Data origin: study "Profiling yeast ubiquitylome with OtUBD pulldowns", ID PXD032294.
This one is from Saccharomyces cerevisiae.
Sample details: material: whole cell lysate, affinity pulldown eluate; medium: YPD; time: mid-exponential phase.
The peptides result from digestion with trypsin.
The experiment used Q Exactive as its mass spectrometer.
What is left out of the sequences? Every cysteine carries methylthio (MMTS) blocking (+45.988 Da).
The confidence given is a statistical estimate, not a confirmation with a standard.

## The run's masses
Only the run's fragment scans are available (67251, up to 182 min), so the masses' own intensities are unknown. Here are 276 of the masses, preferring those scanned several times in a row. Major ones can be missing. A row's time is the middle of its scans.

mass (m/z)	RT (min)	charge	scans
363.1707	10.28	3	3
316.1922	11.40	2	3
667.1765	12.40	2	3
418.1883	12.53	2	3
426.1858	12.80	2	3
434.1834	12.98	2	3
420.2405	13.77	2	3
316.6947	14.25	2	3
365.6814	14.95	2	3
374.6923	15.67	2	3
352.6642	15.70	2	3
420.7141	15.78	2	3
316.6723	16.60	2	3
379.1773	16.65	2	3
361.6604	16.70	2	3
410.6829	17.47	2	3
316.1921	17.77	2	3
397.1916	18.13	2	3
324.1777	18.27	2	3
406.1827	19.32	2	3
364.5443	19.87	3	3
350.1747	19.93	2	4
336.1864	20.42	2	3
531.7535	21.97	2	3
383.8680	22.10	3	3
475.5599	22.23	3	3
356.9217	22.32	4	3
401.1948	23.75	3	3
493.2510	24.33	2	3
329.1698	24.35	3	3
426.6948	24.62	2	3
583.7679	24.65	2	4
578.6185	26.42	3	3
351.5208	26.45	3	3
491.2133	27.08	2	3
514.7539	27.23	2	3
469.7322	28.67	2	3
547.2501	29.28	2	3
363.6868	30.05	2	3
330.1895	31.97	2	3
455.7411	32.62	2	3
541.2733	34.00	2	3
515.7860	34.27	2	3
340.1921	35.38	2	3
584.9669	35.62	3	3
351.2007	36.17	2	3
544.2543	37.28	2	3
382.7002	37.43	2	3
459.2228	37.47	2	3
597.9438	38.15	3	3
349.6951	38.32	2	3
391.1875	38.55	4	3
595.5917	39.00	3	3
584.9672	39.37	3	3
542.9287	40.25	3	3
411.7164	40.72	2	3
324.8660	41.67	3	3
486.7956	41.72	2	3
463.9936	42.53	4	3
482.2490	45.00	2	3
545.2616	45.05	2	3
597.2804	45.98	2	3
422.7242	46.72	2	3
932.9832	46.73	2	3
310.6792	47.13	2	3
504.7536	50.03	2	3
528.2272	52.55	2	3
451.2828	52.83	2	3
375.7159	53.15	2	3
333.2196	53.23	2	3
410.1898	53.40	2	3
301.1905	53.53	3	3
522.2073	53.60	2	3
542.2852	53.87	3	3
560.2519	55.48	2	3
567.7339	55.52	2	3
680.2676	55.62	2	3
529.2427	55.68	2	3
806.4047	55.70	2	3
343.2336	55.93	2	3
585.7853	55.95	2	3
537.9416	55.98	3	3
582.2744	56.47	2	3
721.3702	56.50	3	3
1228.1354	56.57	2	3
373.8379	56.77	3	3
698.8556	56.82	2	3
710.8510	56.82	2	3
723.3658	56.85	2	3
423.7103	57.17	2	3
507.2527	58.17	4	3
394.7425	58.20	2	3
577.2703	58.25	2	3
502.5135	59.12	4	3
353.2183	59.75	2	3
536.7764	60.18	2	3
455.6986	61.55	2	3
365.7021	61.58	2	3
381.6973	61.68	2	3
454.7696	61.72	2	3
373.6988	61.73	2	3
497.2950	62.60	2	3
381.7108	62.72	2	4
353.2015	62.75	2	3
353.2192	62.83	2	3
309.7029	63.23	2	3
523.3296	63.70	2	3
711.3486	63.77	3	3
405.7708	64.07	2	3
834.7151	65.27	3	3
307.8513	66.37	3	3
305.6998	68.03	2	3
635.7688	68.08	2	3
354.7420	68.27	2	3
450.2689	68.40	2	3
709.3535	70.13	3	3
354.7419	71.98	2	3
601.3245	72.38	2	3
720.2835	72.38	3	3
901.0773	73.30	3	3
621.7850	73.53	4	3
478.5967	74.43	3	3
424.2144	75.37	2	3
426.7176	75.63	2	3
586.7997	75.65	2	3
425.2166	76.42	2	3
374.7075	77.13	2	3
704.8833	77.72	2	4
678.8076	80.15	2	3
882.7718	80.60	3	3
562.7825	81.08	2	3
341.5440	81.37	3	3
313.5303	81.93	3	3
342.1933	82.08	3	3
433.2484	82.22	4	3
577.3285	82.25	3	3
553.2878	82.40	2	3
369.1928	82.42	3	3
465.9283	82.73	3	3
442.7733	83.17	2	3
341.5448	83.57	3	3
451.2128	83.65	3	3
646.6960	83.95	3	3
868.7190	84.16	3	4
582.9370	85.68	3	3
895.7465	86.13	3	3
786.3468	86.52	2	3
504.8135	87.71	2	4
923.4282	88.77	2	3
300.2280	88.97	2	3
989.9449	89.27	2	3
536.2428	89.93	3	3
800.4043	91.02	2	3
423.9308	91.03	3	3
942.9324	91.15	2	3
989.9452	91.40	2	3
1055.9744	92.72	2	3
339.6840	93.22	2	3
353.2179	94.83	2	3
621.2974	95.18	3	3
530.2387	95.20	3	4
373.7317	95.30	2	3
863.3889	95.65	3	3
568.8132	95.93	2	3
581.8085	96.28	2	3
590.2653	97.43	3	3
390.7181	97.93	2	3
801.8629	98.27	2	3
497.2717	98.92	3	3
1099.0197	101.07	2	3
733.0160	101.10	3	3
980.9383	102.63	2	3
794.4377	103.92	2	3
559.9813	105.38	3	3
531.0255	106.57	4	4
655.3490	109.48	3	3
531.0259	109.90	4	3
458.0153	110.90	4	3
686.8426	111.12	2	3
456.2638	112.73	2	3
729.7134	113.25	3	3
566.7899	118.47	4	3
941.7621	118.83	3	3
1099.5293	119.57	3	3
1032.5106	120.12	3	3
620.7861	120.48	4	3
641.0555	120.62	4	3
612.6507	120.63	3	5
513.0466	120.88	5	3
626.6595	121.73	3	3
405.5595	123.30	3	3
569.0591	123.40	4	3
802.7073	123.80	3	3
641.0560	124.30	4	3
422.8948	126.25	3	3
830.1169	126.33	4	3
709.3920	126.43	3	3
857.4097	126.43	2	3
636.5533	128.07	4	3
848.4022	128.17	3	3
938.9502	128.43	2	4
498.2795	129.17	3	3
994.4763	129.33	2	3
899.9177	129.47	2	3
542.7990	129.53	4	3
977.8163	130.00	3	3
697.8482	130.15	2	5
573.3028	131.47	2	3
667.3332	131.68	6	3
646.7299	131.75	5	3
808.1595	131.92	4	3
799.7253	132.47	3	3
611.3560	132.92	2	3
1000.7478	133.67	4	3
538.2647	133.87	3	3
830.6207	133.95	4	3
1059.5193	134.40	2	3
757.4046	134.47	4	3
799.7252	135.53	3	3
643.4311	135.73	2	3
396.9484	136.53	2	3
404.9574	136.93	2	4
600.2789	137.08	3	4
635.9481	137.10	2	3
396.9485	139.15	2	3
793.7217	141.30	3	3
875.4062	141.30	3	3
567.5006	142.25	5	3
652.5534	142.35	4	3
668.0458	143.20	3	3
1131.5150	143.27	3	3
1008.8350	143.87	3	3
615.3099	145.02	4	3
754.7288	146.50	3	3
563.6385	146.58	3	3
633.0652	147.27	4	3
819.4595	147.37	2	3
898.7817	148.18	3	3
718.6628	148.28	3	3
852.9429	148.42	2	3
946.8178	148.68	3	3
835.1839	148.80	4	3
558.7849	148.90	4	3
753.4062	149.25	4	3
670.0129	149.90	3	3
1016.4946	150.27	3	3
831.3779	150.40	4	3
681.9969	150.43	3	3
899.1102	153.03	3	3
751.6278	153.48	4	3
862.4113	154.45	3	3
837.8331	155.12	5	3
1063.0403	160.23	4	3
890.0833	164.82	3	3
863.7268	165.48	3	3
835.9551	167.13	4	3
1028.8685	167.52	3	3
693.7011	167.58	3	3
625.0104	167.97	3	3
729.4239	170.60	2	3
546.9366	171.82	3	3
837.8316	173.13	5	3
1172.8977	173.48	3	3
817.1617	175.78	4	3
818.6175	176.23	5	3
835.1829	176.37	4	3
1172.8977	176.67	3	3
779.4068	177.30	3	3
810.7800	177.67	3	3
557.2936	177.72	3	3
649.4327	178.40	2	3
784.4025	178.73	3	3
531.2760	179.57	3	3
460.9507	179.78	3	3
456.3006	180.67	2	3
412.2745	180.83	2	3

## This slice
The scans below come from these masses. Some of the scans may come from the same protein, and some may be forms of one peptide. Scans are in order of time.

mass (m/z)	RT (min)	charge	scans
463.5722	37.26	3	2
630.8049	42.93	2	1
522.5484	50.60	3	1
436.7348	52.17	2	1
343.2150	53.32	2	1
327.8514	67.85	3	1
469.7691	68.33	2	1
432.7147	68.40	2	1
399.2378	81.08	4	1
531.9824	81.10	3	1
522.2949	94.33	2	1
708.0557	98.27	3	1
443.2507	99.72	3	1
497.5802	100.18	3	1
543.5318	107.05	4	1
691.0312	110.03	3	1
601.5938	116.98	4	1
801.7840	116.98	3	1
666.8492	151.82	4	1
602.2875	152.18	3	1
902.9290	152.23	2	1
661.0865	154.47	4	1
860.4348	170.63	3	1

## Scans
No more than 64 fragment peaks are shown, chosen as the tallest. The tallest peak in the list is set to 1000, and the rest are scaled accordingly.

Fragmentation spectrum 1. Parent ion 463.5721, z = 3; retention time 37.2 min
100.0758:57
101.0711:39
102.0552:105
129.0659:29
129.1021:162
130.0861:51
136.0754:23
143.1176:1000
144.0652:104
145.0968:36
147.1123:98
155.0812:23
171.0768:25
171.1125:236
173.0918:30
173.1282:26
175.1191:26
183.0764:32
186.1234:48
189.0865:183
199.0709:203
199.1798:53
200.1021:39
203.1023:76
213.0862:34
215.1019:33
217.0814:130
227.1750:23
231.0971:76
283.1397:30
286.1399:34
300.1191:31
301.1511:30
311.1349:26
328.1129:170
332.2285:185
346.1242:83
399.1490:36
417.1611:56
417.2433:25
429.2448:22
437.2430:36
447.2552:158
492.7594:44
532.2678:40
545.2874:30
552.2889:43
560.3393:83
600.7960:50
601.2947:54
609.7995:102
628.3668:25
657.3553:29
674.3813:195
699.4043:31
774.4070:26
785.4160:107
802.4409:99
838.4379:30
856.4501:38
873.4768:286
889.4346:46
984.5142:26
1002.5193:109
Assigned peaks: 147.1123 = y1 +K | 332.2285 = y3 +GK | 447.2552 = y4 +D | 560.3393 = y5 +I | 674.3813 = y6 +N | 802.4409 = y7 +Q | 873.4768 = y8 +A | 437.2430 = y8^2+ | 1002.5193 = y9 +E | 552.2889 = y10^2+ +T | 609.7995 = y11^2+ +D | 171.1125 = b2 +AV | 286.1399 = b3 +D | 129.1021 = y1-H2O | 130.0861 = y1-NH3 | 429.2448 = y4-H2O | 657.3553 = y6-NH3 | 785.4160 = y7-NH3 | 856.4501 = y8-NH3 | 984.5142 = y9-H2O | 492.7594 = y9-H2O^2+ | 600.7960 = y11-H2O^2+ | 143.1176 = a2 | 186.1234 = int GK | 189.0865 = int DT-CO | 199.0709 = int DT-H2O | 200.1021 = int AQ | 203.1023 = int TE-CO | 213.0862 = int TE-H2O | 215.1019 = int VD | 217.0814 = int DT | 231.0971 = int TE | 301.1511 = int DGK | 328.1129 = int DTE-H2O | 346.1242 = int DTE | 417.1611 = int DTEA | 101.0711 = immonium Q | 102.0552 = immonium E | 601.2947 = y11-H2O^2+ M+1
Rank 1: AVDTEAQNIDGKK
Posterior probability: 0.99
From: T-complex protein 1 subunit beta (CCT2, P39076)

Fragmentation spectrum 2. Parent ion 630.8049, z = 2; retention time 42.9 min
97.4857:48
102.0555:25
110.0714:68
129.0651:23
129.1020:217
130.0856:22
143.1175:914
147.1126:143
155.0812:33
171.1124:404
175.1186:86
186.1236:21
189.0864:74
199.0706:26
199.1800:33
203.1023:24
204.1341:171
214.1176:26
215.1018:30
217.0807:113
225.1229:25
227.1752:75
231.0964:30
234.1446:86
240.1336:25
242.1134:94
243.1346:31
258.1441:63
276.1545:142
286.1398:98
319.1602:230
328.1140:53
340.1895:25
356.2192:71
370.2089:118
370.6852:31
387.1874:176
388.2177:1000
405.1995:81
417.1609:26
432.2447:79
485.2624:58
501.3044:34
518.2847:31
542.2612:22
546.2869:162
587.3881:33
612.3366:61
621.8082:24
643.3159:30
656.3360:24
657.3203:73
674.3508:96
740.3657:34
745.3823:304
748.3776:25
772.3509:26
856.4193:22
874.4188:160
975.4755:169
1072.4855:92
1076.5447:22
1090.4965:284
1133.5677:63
Compared with scan 1, this peptide measures about 128.10 Da lighter. The peaks in common include that scan's b2, b3 and y1. Moved by the same mass: scan 1's y3 to 204.1341 (y2 here), y4 to 319.1602 (y3 here), y5 to 432.2447 (y4 here), y6 to 546.2869 (y5 here), y7 to 674.3508 (y6 here).
Assigned peaks: 147.1126 = y1 +K | 204.1341 = y2 +G | 319.1602 = y3 +D | 432.2447 = y4 +I | 546.2869 = y5 +N | 674.3508 = y6 +Q | 745.3823 = y7 +A | 874.4188 = y8 +E | 975.4755 = y9 +T | 1090.4965 = y10 +D | 171.1124 = b2 +AV | 286.1398 = b3 +D | 387.1874 = b4 +T | 129.1020 = y1-H2O | 130.0856 = y1-NH3 | 186.1236 = y2-H2O | 656.3360 = y6-H2O | 657.3203 = y6-NH3 | 856.4193 = y8-H2O | 1072.4855 = y10-H2O | 143.1175 = a2 | 258.1441 = a3 | 189.0864 = int DT-CO | 199.0706 = int DT-H2O | 203.1023 = int TE-CO | 215.1018 = int VD | 217.0807 = int DT | 231.0964 = int TE | 417.1609 = int DTEA | 102.0555 = immonium E
Rank 1: AVDTEAQNIDGK
Posterior probability: 0.99
From: T-complex protein 1 subunit beta (CCT2, P39076)

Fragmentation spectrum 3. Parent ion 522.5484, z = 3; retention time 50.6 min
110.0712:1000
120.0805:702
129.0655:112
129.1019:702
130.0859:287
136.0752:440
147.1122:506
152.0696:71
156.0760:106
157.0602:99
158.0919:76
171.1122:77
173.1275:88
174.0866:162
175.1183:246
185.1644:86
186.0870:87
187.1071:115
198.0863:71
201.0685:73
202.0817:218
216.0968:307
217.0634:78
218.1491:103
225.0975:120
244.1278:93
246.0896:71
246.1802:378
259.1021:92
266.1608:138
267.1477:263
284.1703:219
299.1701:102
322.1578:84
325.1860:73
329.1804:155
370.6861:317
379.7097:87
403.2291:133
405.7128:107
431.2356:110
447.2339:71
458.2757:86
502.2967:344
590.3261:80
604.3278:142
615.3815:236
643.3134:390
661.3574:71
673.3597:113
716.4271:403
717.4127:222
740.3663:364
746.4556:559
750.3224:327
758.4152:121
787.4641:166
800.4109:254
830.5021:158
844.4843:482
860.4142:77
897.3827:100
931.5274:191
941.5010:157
Assigned peaks: none made
Rank 1: unidentified
Several fragments fit a peptide of similar m/z: NSGATIVVER [z=2] - 175.1183 = y1 | 202.0817 = b2 | 259.1021 = b3 | 403.2291 = y3 | 502.2967 = y4 | 615.3815 = y5 | 716.4271 = y6 | 787.4641 = y7 | 844.4843 = y8

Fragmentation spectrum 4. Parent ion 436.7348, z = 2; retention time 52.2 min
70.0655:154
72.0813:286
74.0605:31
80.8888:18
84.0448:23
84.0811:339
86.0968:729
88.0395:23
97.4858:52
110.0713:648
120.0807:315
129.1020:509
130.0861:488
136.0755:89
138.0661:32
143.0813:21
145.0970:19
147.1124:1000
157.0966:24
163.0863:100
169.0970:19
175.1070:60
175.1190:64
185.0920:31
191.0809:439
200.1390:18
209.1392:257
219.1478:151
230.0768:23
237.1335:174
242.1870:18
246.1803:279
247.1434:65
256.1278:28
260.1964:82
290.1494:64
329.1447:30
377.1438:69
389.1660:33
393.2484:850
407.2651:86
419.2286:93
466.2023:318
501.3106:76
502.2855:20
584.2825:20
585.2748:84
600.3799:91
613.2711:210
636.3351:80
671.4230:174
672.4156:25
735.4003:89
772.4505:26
Assigned peaks: 147.1124 = y1 +K | 260.1964 = y2 +L | 407.2651 = y3 +F | 636.3351 = y5 +ND | 735.4003 = y6 +V | 237.1335 = b2 +HV | 466.2023 = b4 +ND | 613.2711 = b5 +F | 129.1020 = y1-H2O | 130.0861 = y1-NH3 | 242.1870 = y2-H2O | 209.1392 = a2 | 585.2748 = a5 | 230.0768 = int ND | 329.1447 = int VND | 377.1438 = int NDF | 72.0813 = immonium V | 84.0811 = immonium K-NH3 | 86.0968 = immonium L/I | 88.0395 = immonium D | 110.0713 = immonium H | 120.0807 = immonium F
Rank 1: HVNDFLK
Posterior probability: 0.99
From: Vacuolar transporter chaperone complex subunit 4 (VTC4, P47075)

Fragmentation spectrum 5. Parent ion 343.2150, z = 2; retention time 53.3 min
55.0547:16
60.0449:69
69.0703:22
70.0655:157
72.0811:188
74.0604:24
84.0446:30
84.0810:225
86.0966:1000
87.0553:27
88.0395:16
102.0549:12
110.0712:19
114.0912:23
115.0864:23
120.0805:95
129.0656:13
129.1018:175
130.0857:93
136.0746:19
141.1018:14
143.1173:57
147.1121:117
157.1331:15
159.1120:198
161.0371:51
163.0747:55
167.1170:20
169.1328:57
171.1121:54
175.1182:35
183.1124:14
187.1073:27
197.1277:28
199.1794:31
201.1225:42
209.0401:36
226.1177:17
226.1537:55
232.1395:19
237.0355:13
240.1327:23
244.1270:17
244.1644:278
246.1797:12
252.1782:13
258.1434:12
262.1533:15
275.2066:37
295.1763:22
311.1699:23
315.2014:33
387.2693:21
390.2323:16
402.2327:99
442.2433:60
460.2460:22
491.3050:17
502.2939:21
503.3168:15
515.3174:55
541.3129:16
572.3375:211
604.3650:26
Assigned peaks: 147.1121 = y1 +K | 244.1644 = y2 +P | 315.2014 = y3 +A | 402.2327 = y4 +S | 515.3174 = y5 +I | 572.3375 = y6 +G | 171.1121 = b2 +LG | 129.1018 = y1-H2O | 130.0857 = y1-NH3 | 226.1537 = y2-H2O | 143.1173 = a2 | 183.1124 = int IS-H2O | 201.1225 = int IS | 240.1327 = int GIS-H2O | 258.1434 = int GIS | 60.0449 = immonium S | 70.0655 = immonium P | 84.0810 = immonium K-NH3 | 86.0966 = immonium L/I
Rank 1: LGISAPK
Posterior probability: 0.99
From: ATPase family gene 2 protein (AFG2, P32794)

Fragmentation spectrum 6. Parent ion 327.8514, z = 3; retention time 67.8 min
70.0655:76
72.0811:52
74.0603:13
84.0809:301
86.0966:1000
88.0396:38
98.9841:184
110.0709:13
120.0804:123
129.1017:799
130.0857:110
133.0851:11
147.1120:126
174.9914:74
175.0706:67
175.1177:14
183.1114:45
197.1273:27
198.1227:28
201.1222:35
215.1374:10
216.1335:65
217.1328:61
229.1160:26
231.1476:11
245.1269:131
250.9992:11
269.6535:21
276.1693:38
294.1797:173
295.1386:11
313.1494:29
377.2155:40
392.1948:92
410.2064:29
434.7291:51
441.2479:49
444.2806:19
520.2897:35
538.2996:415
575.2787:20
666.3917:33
Assigned peaks: 147.1120 = y1 +K | 74.0603 = y1^2+ | 294.1797 = y2 +F | 441.2479 = y3 +F | 538.2996 = y4 +P | 269.6535 = y4^2+ | 666.3917 = y5 +K | 377.2155 = y6^2+ +S | 434.7291 = y7^2+ +D | 229.1160 = b2 +LD | 129.1017 = y1-H2O | 130.0857 = y1-NH3 | 276.1693 = y2-H2O | 520.2897 = y4-H2O | 201.1222 = a2 | 198.1227 = int SK-H2O | 216.1335 = int SK | 217.1328 = int PF-CO | 245.1269 = int PF | 392.1948 = int PFF | 70.0655 = immonium P | 84.0809 = immonium K-NH3 | 86.0966 = immonium L/I | 88.0396 = immonium D | 120.0804 = immonium F
Rank 1: LDSKPFFK
Posterior probability: 0.99
From: Vacuolar transporter chaperone complex subunit 4 (VTC4, P47075)

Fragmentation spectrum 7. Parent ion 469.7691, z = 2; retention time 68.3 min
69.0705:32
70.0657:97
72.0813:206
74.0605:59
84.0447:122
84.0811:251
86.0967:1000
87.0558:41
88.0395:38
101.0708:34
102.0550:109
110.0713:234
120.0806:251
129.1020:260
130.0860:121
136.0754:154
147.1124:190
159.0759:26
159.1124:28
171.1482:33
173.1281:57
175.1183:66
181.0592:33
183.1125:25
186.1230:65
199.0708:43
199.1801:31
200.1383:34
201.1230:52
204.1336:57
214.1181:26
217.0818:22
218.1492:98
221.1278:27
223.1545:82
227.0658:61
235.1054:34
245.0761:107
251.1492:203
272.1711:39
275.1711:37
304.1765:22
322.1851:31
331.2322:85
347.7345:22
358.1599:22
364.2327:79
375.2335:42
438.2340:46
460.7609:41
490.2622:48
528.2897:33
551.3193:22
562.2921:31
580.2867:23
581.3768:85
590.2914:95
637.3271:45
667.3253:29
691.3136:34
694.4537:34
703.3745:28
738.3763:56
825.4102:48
Assigned peaks: 147.1124 = y1 +K | 218.1492 = y2 +A | 331.2322 = y3 +I | 581.3768 = y5 +IH | 694.4537 = y6 +L | 347.7345 = y6^2+ | 245.0761 = b2 +ED | 358.1599 = b3 +L | 129.1020 = y1-H2O | 130.0860 = y1-NH3 | 200.1383 = y2-H2O | 201.1230 = y2-NH3 | 227.0658 = b2-H2O | 590.2914 = b5-H2O | 703.3745 = b6-H2O | 102.0550 = a1 | 217.0818 = a2 | 460.7609 = precursor-H2O^2+ | 223.1545 = int IH-CO | 251.1492 = int IH | 322.1851 = int HIA | 364.2327 = int LIH | 84.0447 = immonium E-H2O | 84.0811 = immonium K-NH3 | 86.0967 = immonium L/I | 88.0395 = immonium D | 110.0713 = immonium H
Rank 1: EDLIHIAK
Posterior probability: 0.99
From: T-complex protein 1 subunit beta (CCT2, P39076)
Likely interfering peptide: ISTFDVTR [z=2] - 175.1183 = y1 | 375.2335 = y3 | 490.2622 = y4 | 637.3271 = y5 | 738.3763 = y6 | 825.4102 = y7

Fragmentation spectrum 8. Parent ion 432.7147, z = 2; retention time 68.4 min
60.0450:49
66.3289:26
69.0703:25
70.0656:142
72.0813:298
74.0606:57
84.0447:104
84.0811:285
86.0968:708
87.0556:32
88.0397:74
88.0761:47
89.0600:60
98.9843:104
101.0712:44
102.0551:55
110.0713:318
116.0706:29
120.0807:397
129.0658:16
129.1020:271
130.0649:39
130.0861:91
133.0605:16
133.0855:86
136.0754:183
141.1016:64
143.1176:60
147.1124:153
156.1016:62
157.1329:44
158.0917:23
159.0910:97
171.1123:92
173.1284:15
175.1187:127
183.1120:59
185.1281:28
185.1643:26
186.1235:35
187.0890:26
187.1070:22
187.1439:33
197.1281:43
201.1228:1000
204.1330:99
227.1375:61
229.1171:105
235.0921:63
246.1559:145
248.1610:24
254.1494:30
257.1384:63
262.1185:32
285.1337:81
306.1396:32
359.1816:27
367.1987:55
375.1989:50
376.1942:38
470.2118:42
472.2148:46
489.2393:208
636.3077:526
Assigned peaks: 175.1187 = y1 +R | 246.1559 = y2 +A | 375.1989 = y3 +E | 489.2393 = y4 +N | 636.3077 = y5 +F | 229.1171 = b2 +DI | 158.0917 = y1-NH3 | 472.2148 = b4-H2O | 88.0397 = a1 | 201.1228 = a2 | 262.1185 = int FN | 84.0447 = immonium E-H2O | 86.0968 = immonium L/I | 87.0556 = immonium N | 102.0551 = immonium E | 120.0807 = immonium F
Rank 1: DIFNEAR
Posterior probability: 0.98
From: ATPase family gene 2 protein (AFG2, P32794)

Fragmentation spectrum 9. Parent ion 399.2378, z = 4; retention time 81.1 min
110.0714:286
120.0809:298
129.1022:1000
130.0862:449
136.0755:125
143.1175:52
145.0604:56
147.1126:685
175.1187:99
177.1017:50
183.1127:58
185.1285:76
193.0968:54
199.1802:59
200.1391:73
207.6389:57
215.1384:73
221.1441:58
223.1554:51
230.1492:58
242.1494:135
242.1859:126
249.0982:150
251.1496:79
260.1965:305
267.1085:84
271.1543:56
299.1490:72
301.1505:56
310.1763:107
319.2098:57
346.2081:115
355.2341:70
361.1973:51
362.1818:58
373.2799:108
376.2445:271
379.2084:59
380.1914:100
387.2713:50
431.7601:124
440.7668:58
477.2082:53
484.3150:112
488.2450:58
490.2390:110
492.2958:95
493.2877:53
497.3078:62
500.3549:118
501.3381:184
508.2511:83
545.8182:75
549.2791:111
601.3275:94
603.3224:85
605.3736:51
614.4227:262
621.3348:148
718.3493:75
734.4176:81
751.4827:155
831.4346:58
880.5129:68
Assigned peaks: 147.1126 = y1 +K | 260.1965 = y2 +I | 373.2799 = y3 +I | 501.3381 = y4 +Q | 614.4227 = y5 +I | 751.4827 = y6 +H | 376.2445 = y6^2+ | 440.7668 = y7^2+ +E | 497.3078 = y8^2+ +L | 242.1859 = b2 +LK | 601.3275 = b6 | 129.1022 = y1-H2O | 130.0862 = y1-NH3 | 484.3150 = y4-NH3 | 431.7601 = y7-H2O^2+ | 545.8182 = y9-NH3^2+ | 145.0604 = int GS | 223.1554 = int HI-CO | 242.1494 = int IQ | 249.0982 = int EH-H2O | 251.1496 = int HI | 267.1085 = int EH | 355.2341 = int IQI | 362.1818 = int LEH-H2O | 379.2084 = int HIQ | 380.1914 = int LEH | 492.2958 = int HIQI | 508.2511 = int EHIQ | 110.0714 = immonium H
Rank 1: LKGSTNLEHIQIIK
Posterior probability: 0.99
From: T-complex protein 1 subunit beta (CCT2, P39076)

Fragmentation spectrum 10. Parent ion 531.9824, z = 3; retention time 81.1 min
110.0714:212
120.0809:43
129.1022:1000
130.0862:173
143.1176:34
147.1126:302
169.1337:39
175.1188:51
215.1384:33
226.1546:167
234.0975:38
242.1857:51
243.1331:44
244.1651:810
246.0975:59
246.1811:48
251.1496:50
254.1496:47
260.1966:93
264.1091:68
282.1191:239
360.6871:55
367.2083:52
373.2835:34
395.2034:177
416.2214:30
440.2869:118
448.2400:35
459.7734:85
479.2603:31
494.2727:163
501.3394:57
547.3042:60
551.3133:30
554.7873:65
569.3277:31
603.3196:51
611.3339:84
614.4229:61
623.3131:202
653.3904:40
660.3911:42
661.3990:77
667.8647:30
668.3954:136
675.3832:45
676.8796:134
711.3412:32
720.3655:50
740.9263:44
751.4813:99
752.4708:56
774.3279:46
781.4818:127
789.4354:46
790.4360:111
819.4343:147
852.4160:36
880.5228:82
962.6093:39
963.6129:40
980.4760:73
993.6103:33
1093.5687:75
Same neutral mass as scan 9, in a different charge state and at about the same time. The peaks in common include that scan's b2, y1, y2, y3, y4, y5 and y6.
Assigned peaks: 147.1126 = y1 +K | 260.1966 = y2 +I | 373.2835 = y3 +I | 501.3394 = y4 +Q | 614.4229 = y5 +I | 751.4813 = y6 +H | 880.5228 = y7 +E | 993.6103 = y8 +L | 676.8796 = y12^2+ | 740.9263 = y13^2+ +K | 242.1857 = b2 +LK | 547.3042 = b10^2+ | 611.3339 = b11^2+ +Q | 129.1022 = y1-H2O | 130.0862 = y1-NH3 | 110.0714 = immonium H
Rank 1: LKGSTNLEHIQIIK
Posterior probability: 0.99
From: T-complex protein 1 subunit beta (CCT2, P39076)

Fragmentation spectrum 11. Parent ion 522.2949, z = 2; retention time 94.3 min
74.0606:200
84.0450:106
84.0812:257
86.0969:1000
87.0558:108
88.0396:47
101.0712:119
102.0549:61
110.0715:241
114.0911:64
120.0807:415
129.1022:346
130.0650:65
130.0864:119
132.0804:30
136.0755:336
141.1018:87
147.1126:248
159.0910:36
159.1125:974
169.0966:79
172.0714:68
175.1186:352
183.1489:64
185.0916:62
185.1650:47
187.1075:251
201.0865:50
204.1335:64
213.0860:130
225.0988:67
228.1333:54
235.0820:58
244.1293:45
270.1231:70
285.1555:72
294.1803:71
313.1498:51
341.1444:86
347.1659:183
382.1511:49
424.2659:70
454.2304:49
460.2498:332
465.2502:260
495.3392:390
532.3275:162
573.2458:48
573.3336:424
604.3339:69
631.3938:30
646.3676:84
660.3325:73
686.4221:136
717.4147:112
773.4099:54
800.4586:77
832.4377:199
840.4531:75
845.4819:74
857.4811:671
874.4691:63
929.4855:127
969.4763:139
Assigned peaks: 175.1186 = y1 +R | 347.1659 = y3 +GD | 460.2498 = y4 +L | 573.3336 = y5 +I | 686.4221 = y6 +L | 800.4586 = y7 +N | 857.4811 = y8 +G | 187.1075 = b2 +SV | 244.1293 = b3 +G | 840.4531 = y8-NH3 | 169.0966 = b2-H2O | 341.1444 = b4-NH3 | 454.2304 = b5-NH3 | 159.1125 = a2 | 172.0714 = int GN | 228.1333 = int NL | 285.1555 = int GNL | 86.0969 = immonium L/I | 87.0558 = immonium N | 88.0396 = immonium D
Rank 1: SVGNLILGDR
Posterior probability: 0.99
From: ATPase family gene 2 protein (AFG2, P32794)

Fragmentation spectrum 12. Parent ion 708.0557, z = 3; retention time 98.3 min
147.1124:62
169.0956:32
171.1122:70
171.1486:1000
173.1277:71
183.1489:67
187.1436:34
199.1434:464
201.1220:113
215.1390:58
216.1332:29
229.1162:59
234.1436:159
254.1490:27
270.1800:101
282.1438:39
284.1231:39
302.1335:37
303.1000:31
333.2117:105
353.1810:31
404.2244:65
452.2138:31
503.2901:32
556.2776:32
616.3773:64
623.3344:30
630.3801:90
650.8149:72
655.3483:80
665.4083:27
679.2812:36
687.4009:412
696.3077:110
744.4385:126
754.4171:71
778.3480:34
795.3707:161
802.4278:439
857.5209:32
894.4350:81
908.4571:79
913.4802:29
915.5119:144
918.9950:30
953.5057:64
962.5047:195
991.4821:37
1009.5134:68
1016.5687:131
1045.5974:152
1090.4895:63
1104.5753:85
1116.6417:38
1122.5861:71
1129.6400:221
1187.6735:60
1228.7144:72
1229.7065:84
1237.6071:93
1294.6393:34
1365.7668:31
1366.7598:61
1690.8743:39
Assigned peaks: 147.1124 = y1 +K | 234.1436 = y2 +S | 333.2117 = y3 +V | 630.3801 = y6 +PSI | 687.4009 = y7 +G | 802.4278 = y8 +N(+0.98) | 915.5119 = y9 +I | 1129.6400 = y11 +LT | 1228.7144 = y12 +V | 1365.7668 = y13 +H | 962.5047 = y19^2+ | 199.1434 = b2 +VV | 270.1800 = b3 +A | 894.4350 = b9 | 216.1332 = y2-H2O | 215.1390 = y4-NH3^2+ | 953.5057 = y19-H2O^2+ | 171.1486 = a2 | 171.1122 = int VA | 173.1277 = int SI-CO | 201.1220 = int SI | 229.1162 = int IN(+0.98)
Rank 1: VVANTSNAHVLTIN(+0.98)GPSIVSK
Posterior probability: 0.99
From: ATPase family gene 2 protein (AFG2, P32794)

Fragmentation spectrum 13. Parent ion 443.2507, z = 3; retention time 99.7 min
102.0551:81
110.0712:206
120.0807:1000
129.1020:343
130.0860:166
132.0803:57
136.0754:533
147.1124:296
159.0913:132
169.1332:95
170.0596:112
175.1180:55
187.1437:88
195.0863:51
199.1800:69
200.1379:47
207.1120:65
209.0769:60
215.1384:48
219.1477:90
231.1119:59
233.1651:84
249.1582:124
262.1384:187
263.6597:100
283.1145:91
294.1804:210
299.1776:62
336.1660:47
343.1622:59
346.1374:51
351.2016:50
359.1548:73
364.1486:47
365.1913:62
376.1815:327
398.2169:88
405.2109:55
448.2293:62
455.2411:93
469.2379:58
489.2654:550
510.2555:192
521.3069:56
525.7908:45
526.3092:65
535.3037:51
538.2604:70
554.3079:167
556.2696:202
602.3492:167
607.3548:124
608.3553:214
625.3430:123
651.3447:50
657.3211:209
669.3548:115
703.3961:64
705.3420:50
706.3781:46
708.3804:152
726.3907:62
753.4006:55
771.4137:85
Assigned peaks: 147.1124 = y1 +K | 262.1384 = y2 +D | 376.1815 = y3 +N | 489.2654 = y4 +L | 602.3492 = y5 +L | 703.3961 = y6 +T | 398.2169 = b3 +FIH | 455.2411 = b4 +G | 554.3079 = b5 +V | 625.3430 = b6 +A | 726.3907 = b7 +T | 129.1020 = y1-H2O | 130.0860 = y1-NH3 | 359.1548 = y3-NH3 | 708.3804 = b7-H2O | 233.1651 = a2 | 526.3092 = a5 | 187.1437 = int TL-CO | 195.0863 = int HG | 215.1384 = int TL | 343.1622 = int LND | 365.1913 = int HGVA | 110.0712 = immonium H | 120.0807 = immonium F
Rank 1: FIHGVATLLNDK
Posterior probability: 0.99
From: Vacuolar transporter chaperone complex subunit 4 (VTC4, P47075)

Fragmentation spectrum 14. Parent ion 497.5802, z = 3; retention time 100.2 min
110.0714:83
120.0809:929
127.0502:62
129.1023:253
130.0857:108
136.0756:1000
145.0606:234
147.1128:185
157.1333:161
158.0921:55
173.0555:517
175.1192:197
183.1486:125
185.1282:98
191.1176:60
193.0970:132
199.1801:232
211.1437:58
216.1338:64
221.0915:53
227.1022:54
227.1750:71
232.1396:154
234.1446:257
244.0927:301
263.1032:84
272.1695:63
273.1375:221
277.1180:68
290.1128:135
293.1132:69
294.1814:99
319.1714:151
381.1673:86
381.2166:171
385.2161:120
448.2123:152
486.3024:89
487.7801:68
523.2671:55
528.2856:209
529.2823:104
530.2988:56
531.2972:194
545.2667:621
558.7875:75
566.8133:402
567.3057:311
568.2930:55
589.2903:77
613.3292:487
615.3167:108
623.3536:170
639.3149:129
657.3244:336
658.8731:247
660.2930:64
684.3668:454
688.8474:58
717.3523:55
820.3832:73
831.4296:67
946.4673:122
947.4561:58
Assigned peaks: 175.1192 = y1 +R | 232.1396 = y2 +G | 319.1714 = y3 +S | 448.2123 = y4 +E | 545.2667 = y5 +P | 273.1375 = y5^2+ | 660.2930 = y6 +D | 385.2161 = b3 +RID | 613.3292 = b5 +ID | 684.3668 = b6 +A | 831.4296 = b7 +F | 946.4673 = b8 +D | 158.0921 = y1-NH3 | 120.0809 = immonium F
Rank 1: RIDIDAFDPESGR
Posterior probability: 0.99
From: Actin-related protein 2/3 complex subunit 5 (ARC15, P40518)

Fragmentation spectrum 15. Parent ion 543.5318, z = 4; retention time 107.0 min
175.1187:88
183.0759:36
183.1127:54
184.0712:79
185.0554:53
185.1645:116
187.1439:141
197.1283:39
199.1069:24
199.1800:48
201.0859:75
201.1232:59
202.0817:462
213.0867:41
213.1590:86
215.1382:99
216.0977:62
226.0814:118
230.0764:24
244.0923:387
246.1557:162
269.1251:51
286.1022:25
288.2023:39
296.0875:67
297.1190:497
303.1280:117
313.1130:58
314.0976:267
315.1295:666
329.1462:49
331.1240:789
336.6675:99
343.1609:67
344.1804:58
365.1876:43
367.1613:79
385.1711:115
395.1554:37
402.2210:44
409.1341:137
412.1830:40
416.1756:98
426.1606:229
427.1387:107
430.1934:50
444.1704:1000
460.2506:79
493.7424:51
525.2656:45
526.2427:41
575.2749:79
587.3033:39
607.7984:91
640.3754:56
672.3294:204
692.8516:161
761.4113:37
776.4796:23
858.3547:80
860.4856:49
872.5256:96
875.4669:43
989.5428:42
Assigned peaks: 175.1187 = y1 +R | 246.1557 = y2 +A | 460.2506 = y4 +VD | 575.2749 = y5 +D | 672.3294 = y6 +P | 336.6675 = y6^2+ | 493.7424 = b8^2+ | 607.7984 = b10^2+ +VE | 692.8516 = b12^2+ +IG
Rank 1: RPGRFDQEVEIGIPDVDAR with an M+2 precursor
Posterior probability: 0.90
From: ATPase family gene 2 protein (AFG2, P32794)

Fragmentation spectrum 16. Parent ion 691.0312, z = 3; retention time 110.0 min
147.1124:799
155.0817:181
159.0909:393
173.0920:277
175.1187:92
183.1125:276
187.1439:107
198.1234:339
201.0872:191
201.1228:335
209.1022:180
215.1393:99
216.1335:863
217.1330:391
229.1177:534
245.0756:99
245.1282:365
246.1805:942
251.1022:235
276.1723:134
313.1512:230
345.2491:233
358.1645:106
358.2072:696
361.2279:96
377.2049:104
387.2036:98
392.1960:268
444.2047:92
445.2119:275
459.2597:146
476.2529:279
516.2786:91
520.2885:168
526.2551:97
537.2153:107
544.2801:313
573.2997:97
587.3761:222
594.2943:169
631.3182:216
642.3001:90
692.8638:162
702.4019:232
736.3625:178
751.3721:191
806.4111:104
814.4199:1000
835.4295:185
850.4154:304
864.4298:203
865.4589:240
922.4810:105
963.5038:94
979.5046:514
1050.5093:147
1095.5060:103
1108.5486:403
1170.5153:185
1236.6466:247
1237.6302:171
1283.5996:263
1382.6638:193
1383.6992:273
Compared with scan 6, this peptide measures about 1089.54 Da heavier. The peaks in common include that scan's b2 and y1. Shifted by that mass, divided by the ion's charge: that scan's y2 to 1383.6992 (y11 here), y4^2+ to 814.4199 (y13^2+ here).
Assigned peaks: 147.1124 = y1 +K | 246.1805 = y2 +V | 345.2491 = y3 +V | 587.3761 = y5 +EL | 702.4019 = y6 +D | 865.4589 = y7 +Y | 979.5046 = y8 +N | 1108.5486 = y9 +E | 1236.6466 = y10 +K | 1383.6992 = y11 +F | 814.4199 = y13^2+ +PF | 229.1177 = b2 +LD | 835.4295 = b7 | 201.1228 = a2 | 392.1960 = int PFF | 520.2885 = int KPFF
Rank 1: LDSKPFFKENYDELVVK
Posterior probability: 0.99
From: Vacuolar transporter chaperone complex subunit 4 (VTC4, P47075)

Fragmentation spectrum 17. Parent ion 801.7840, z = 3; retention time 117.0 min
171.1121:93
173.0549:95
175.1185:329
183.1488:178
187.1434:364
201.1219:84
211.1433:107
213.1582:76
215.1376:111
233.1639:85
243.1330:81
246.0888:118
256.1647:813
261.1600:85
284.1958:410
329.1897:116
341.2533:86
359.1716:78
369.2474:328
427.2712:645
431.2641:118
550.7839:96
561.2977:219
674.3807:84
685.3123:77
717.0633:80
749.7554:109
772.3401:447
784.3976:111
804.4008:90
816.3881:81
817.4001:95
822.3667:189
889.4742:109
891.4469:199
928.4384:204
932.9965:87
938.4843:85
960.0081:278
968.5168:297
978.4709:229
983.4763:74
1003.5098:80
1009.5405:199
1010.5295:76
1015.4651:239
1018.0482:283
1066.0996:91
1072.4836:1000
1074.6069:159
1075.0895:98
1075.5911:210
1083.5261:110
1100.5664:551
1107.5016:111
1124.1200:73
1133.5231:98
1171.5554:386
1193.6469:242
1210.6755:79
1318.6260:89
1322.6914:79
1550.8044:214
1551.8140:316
Assigned peaks: 175.1185 = y1 +R | 329.1897 = y3 +PG | 427.2712 = y8^2+ | 1210.6755 = y11 +EID | 932.9965 = y17^2+ | 968.5168 = y18^2+ +A | 1018.0482 = y19^2+ +V | 1074.6069 = y20^2+ +I | 1124.1200 = y21^2+ +V | 749.7554 = y21^3+ | 256.1647 = b3 +GVV | 369.2474 = b4 +I | 1193.6469 = b12 | 1322.6914 = b13 +E | 1550.8044 = b15 +ID | 960.0081 = y18-NH3^2+ | 1009.5405 = y19-NH3^2+ | 1066.0996 = y20-NH3^2+ | 341.2533 = a4 | 284.1958 = int IVA | 1551.8140 = b15 M+1
Rank 1: GVVIVAATNRPDEIDAALLRPGR
Posterior probability: 0.90
From: ATPase family gene 2 protein (AFG2, P32794)

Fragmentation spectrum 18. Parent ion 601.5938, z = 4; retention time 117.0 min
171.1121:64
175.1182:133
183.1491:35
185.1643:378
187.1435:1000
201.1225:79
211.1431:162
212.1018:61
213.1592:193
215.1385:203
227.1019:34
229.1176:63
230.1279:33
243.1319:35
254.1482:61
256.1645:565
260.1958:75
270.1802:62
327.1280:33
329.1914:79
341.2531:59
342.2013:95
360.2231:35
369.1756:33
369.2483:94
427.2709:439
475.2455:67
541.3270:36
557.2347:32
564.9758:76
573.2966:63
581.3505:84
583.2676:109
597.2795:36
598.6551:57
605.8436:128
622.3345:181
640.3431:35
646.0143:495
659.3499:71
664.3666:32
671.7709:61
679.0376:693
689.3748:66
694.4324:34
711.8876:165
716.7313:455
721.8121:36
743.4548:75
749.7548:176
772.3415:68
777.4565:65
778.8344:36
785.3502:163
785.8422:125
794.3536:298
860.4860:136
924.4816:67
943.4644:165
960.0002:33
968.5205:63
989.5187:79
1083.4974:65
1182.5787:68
Same neutral mass as scan 17, at another charge and at about the same time. Recurring here: that scan's b3, b4, y1, y3, y8^2+, y18^2+ and y21^3+.
Assigned peaks: 175.1182 = y1 +R | 329.1914 = y3 +PG | 427.2709 = y8^2+ | 541.3270 = y10^2+ +ID | 605.8436 = y11^2+ +E | 711.8876 = y13^2+ +PD | 564.9758 = y15^3+ +NR | 598.6551 = y16^3+ +T | 622.3345 = y17^3+ +A | 968.5205 = y18^2+ +A | 646.0143 = y18^3+ | 679.0376 = y19^3+ +V | 716.7313 = y20^3+ +I | 749.7548 = y21^3+ +V | 256.1645 = b3 +GVV | 369.2483 = b4 +I | 581.3505 = y5-NH3 | 694.4324 = y6-NH3 | 924.4816 = y17-NH3^2+ | 960.0002 = y18-NH3^2+ | 341.2531 = a4 | 171.1121 = int VA | 185.1643 = int VI-CO | 201.1225 = int ID-CO | 213.1592 = int VI | 215.1385 = int EI-CO | 229.1176 = int ID | 243.1319 = int EI
Rank 1: GVVIVAATNRPDEIDAALLRPGR
Posterior probability: 0.99
From: ATPase family gene 2 protein (AFG2, P32794)

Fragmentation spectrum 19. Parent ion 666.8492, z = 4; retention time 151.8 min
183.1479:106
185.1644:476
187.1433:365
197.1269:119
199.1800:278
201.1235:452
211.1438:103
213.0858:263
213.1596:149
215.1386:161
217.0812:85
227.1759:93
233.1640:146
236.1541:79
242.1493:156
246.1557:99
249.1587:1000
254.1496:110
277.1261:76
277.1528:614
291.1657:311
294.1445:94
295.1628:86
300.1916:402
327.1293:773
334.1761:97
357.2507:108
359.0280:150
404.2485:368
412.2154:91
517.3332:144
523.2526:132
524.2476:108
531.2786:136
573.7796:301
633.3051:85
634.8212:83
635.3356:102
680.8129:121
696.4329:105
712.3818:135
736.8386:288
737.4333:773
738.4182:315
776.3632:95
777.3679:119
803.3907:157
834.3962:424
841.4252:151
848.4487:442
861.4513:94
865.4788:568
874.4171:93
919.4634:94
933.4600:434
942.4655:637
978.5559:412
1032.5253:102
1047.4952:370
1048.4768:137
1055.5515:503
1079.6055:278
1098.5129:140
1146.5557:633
Assigned peaks: 291.1657 = y3 +GSK | 404.2485 = y4 +L | 517.3332 = y5 +L | 865.4788 = y8 +QGY | 978.5559 = y9 +L | 1079.6055 = y10 +T | 1047.4952 = b8 | 524.2476 = b8^2+ | 1146.5557 = b9 +V | 573.7796 = b9^2+ | 736.8386 = b12^2+ +PDN | 848.4487 = y8-NH3 | 327.1293 = int PDN | 334.1761 = int GYL
Rank 1: YKDHFQLDVPDNLTLQGYLLGSK
Posterior probability: 0.90
From: Transcriptional regulatory protein SAP30 (SAP30, P38429)

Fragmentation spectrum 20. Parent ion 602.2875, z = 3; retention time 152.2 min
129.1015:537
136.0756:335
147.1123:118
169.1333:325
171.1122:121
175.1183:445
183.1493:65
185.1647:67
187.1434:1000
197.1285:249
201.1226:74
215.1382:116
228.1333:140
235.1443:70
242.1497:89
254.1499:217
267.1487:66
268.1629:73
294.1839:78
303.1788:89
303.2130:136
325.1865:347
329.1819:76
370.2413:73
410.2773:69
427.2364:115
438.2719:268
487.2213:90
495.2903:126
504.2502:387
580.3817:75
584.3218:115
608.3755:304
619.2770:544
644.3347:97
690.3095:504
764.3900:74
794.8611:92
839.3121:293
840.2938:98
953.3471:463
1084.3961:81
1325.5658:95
Assigned peaks: 175.1183 = y1 +R | 303.1788 = y3 +GA | 504.2502 = y5 +NS | 619.2770 = y6 +D | 690.3095 = y7 +A | 839.3121 = y8 +C | 953.3471 = y9 +N | 1084.3961 = y10 +M | 171.1122 = b2 +LG | 608.3755 = b7 | 487.2213 = y5-NH3 | 580.3817 = a7 | 228.1333 = int VGA | 242.1497 = int GAI | 254.1499 = int PVG | 268.1629 = int GLP | 325.1865 = int PVGA | 438.2719 = int PVGAI
Rank 1: LGLPVGAIMNCADNSGAR
Posterior probability: 0.99
From: Large ribosomal subunit protein uL14A (RPL23A, P0CX41)

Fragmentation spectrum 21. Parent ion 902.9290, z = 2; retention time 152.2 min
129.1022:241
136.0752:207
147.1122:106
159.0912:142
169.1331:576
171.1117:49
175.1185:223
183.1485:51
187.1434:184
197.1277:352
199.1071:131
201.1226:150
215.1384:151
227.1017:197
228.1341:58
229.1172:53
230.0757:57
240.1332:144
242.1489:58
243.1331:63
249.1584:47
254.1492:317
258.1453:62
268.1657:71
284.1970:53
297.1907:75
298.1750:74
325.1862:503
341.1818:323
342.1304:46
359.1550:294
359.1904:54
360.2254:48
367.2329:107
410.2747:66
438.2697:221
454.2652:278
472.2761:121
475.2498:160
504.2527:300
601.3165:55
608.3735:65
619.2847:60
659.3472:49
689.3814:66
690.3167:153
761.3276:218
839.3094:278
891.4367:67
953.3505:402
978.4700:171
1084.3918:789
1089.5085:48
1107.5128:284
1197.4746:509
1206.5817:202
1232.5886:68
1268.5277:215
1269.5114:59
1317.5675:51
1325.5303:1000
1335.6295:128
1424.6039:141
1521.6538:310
Same neutral mass as scan 20, in a different charge state and at about the same time. The peaks in common include that scan's b7, y1, y5, y6, y7, y8, y9 and y10.
Assigned peaks: 175.1185 = y1 +R | 504.2527 = y5 | 619.2847 = y6 +D | 690.3167 = y7 +A | 839.3094 = y8 +C | 953.3505 = y9 +N | 1084.3918 = y10 +M | 1197.4746 = y11 +I | 1268.5277 = y12 +A | 1325.5303 = y13 +G | 1424.6039 = y14 +V | 1521.6538 = y15 +P | 761.3276 = y15^2+ | 171.1117 = b2 +LG | 284.1970 = b3 +L | 608.3735 = b7 | 169.1331 = int PV-CO | 197.1277 = int PV | 228.1341 = int VGA | 230.0757 = int DN | 242.1489 = int GAI | 254.1492 = int PVG | 268.1657 = int GLP | 325.1862 = int PVGA | 367.2329 = int GLPV | 438.2697 = int PVGAI
Rank 1: LGLPVGAIMNCADNSGAR
Posterior probability: 0.99
From: Large ribosomal subunit protein uL14A (RPL23A, P0CX41)

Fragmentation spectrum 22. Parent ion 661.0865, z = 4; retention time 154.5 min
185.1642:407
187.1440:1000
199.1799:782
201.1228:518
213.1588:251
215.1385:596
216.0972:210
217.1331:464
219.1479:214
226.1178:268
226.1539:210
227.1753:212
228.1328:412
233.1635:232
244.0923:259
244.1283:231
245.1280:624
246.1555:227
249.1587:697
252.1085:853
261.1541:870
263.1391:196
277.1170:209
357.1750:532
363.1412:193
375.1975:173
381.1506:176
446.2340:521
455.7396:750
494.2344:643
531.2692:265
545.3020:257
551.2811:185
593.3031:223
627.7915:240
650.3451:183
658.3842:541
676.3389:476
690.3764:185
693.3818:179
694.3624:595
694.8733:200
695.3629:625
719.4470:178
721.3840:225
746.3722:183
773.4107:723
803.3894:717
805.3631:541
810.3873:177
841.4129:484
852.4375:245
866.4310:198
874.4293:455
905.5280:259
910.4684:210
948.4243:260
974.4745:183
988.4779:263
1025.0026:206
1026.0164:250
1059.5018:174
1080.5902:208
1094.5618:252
Assigned peaks: 261.1541 = y2 +NK | 446.2340 = y4 +GQ | 545.3020 = y5 +V | 658.3842 = y6 +L | 773.4107 = y7 +D | 910.4684 = y8 +H | 455.7396 = y8^2+ | 1080.5902 = y10 +GI | 1025.0026 = y18^2+ | 252.1085 = b2 +HN | 381.1506 = b3 +E | 494.2344 = b4 +I | 593.3031 = b5 +V | 841.4129 = b7 +TF | 988.4779 = b8 +F | 627.7915 = b10^2+ +HE | 866.4310 = b15^2+ | 244.1283 = y2-NH3 | 363.1412 = b3-H2O | 676.3389 = b6-H2O | 357.1750 = int NEI
Rank 1: HNEIVTFFHELGHGIHDLVGQNK
Posterior probability: 0.99
From: Saccharolysin (PRD1, P25375)

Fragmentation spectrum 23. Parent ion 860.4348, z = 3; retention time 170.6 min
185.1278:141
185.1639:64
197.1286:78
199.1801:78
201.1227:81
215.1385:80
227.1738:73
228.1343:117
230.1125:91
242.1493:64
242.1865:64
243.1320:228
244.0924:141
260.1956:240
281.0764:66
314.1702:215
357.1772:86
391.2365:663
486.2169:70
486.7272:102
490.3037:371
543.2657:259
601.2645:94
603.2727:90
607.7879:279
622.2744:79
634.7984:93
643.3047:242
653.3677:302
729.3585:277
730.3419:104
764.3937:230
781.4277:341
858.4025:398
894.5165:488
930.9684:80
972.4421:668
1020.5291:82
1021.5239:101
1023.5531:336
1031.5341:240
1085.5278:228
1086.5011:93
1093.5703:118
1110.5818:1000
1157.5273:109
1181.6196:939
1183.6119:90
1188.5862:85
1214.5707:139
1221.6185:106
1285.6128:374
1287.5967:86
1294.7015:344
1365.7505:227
Assigned peaks: 260.1956 = y2 +LK | 391.2365 = y3 +M | 490.3037 = y4 +V | 653.3677 = y5 +Y | 781.4277 = y6 +Q | 894.5165 = y7 +I | 1023.5531 = y8 +E | 1110.5818 = y9 +S | 1181.6196 = y10 +A | 1294.7015 = y11 +L | 1365.7505 = y12 +A | 729.3585 = b6 | 858.4025 = b7 +E | 972.4421 = b8 +N | 486.7272 = b8^2+ | 1085.5278 = b9 +L | 543.2657 = b9^2+ | 1214.5707 = b10 +E | 607.7879 = b10^2+ | 1285.6128 = b11 +A | 643.3047 = b11^2+ | 242.1865 = y2-H2O | 764.3937 = y6-NH3 | 1093.5703 = y9-NH3 | 1021.5239 = b9-CH4SO | 634.7984 = b11-NH3^2+ | 185.1278 = int AL | 215.1385 = int EI-CO | 228.1343 = int NL | 242.1493 = int IQ | 243.1320 = int EI | 244.0924 = int NE | 314.1702 = int LEA | 357.1772 = int NEI | 486.2169 = int NEIE | 601.2645 = int PM(+15.99)NEI
Rank 1: KPM(+15.99)NEIENLEALASEIQYVMLK
Posterior probability: 0.90
From: Vacuolar transporter chaperone complex subunit 4 (VTC4, P47075)

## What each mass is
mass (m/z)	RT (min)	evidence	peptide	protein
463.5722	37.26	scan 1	AVDTEAQNIDGKK	CCT2
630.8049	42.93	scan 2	AVDTEAQNIDGK	CCT2
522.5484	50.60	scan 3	unknown	-
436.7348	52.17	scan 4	HVNDFLK	VTC4
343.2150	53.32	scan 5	LGISAPK	AFG2
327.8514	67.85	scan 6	LDSKPFFK	VTC4
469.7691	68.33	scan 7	EDLIHIAK	CCT2
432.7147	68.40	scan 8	DIFNEAR	AFG2
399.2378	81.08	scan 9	LKGSTNLEHIQIIK	CCT2
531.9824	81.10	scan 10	LKGSTNLEHIQIIK	CCT2
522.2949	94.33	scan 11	SVGNLILGDR	AFG2
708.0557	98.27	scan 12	VVANTSNAHVLTIN(+0.98)GPSIVSK	AFG2
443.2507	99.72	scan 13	FIHGVATLLNDK	VTC4
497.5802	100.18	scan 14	RIDIDAFDPESGR	ARC15
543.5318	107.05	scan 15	RPGRFDQEVEIGIPDVDAR with an M+2 precursor	AFG2
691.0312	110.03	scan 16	LDSKPFFKENYDELVVK	VTC4
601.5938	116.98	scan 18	GVVIVAATNRPDEIDAALLRPGR	AFG2
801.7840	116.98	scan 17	GVVIVAATNRPDEIDAALLRPGR	AFG2
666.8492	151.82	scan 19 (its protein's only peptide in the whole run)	YKDHFQLDVPDNLTLQGYLLGSK	SAP30 (rests on one peptide)
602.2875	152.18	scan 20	LGLPVGAIMNCADNSGAR	RPL23A
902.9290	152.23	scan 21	LGLPVGAIMNCADNSGAR	RPL23A
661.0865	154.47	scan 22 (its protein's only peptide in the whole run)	HNEIVTFFHELGHGIHDLVGQNK	PRD1 (rests on one peptide)
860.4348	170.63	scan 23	KPM(+15.99)NEIENLEALASEIQYVMLK	VTC4

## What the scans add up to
- Scans 1, 2, 7, 9 and 10: 4 peptides of T-complex protein 1 subunit beta (CCT2, P39076). These scans cover residues 151-158, 184-197 and 414-426 of its 527 residues.
- Scans 4, 6, 13, 16 and 23: 5 peptides of Vacuolar transporter chaperone complex subunit 4 (VTC4, P47075). These scans cover residues 150-166, 303-309, 327-348 and 459-470 of its 721 residues.
- Scans 5, 8, 11, 12, 15, 17 and 18: 6 peptides of ATPase family gene 2 protein (AFG2, P32794). These scans cover residues 104-113, 298-318, 329-335, 401-419, 545-551 and 652-674 of its 780 residues.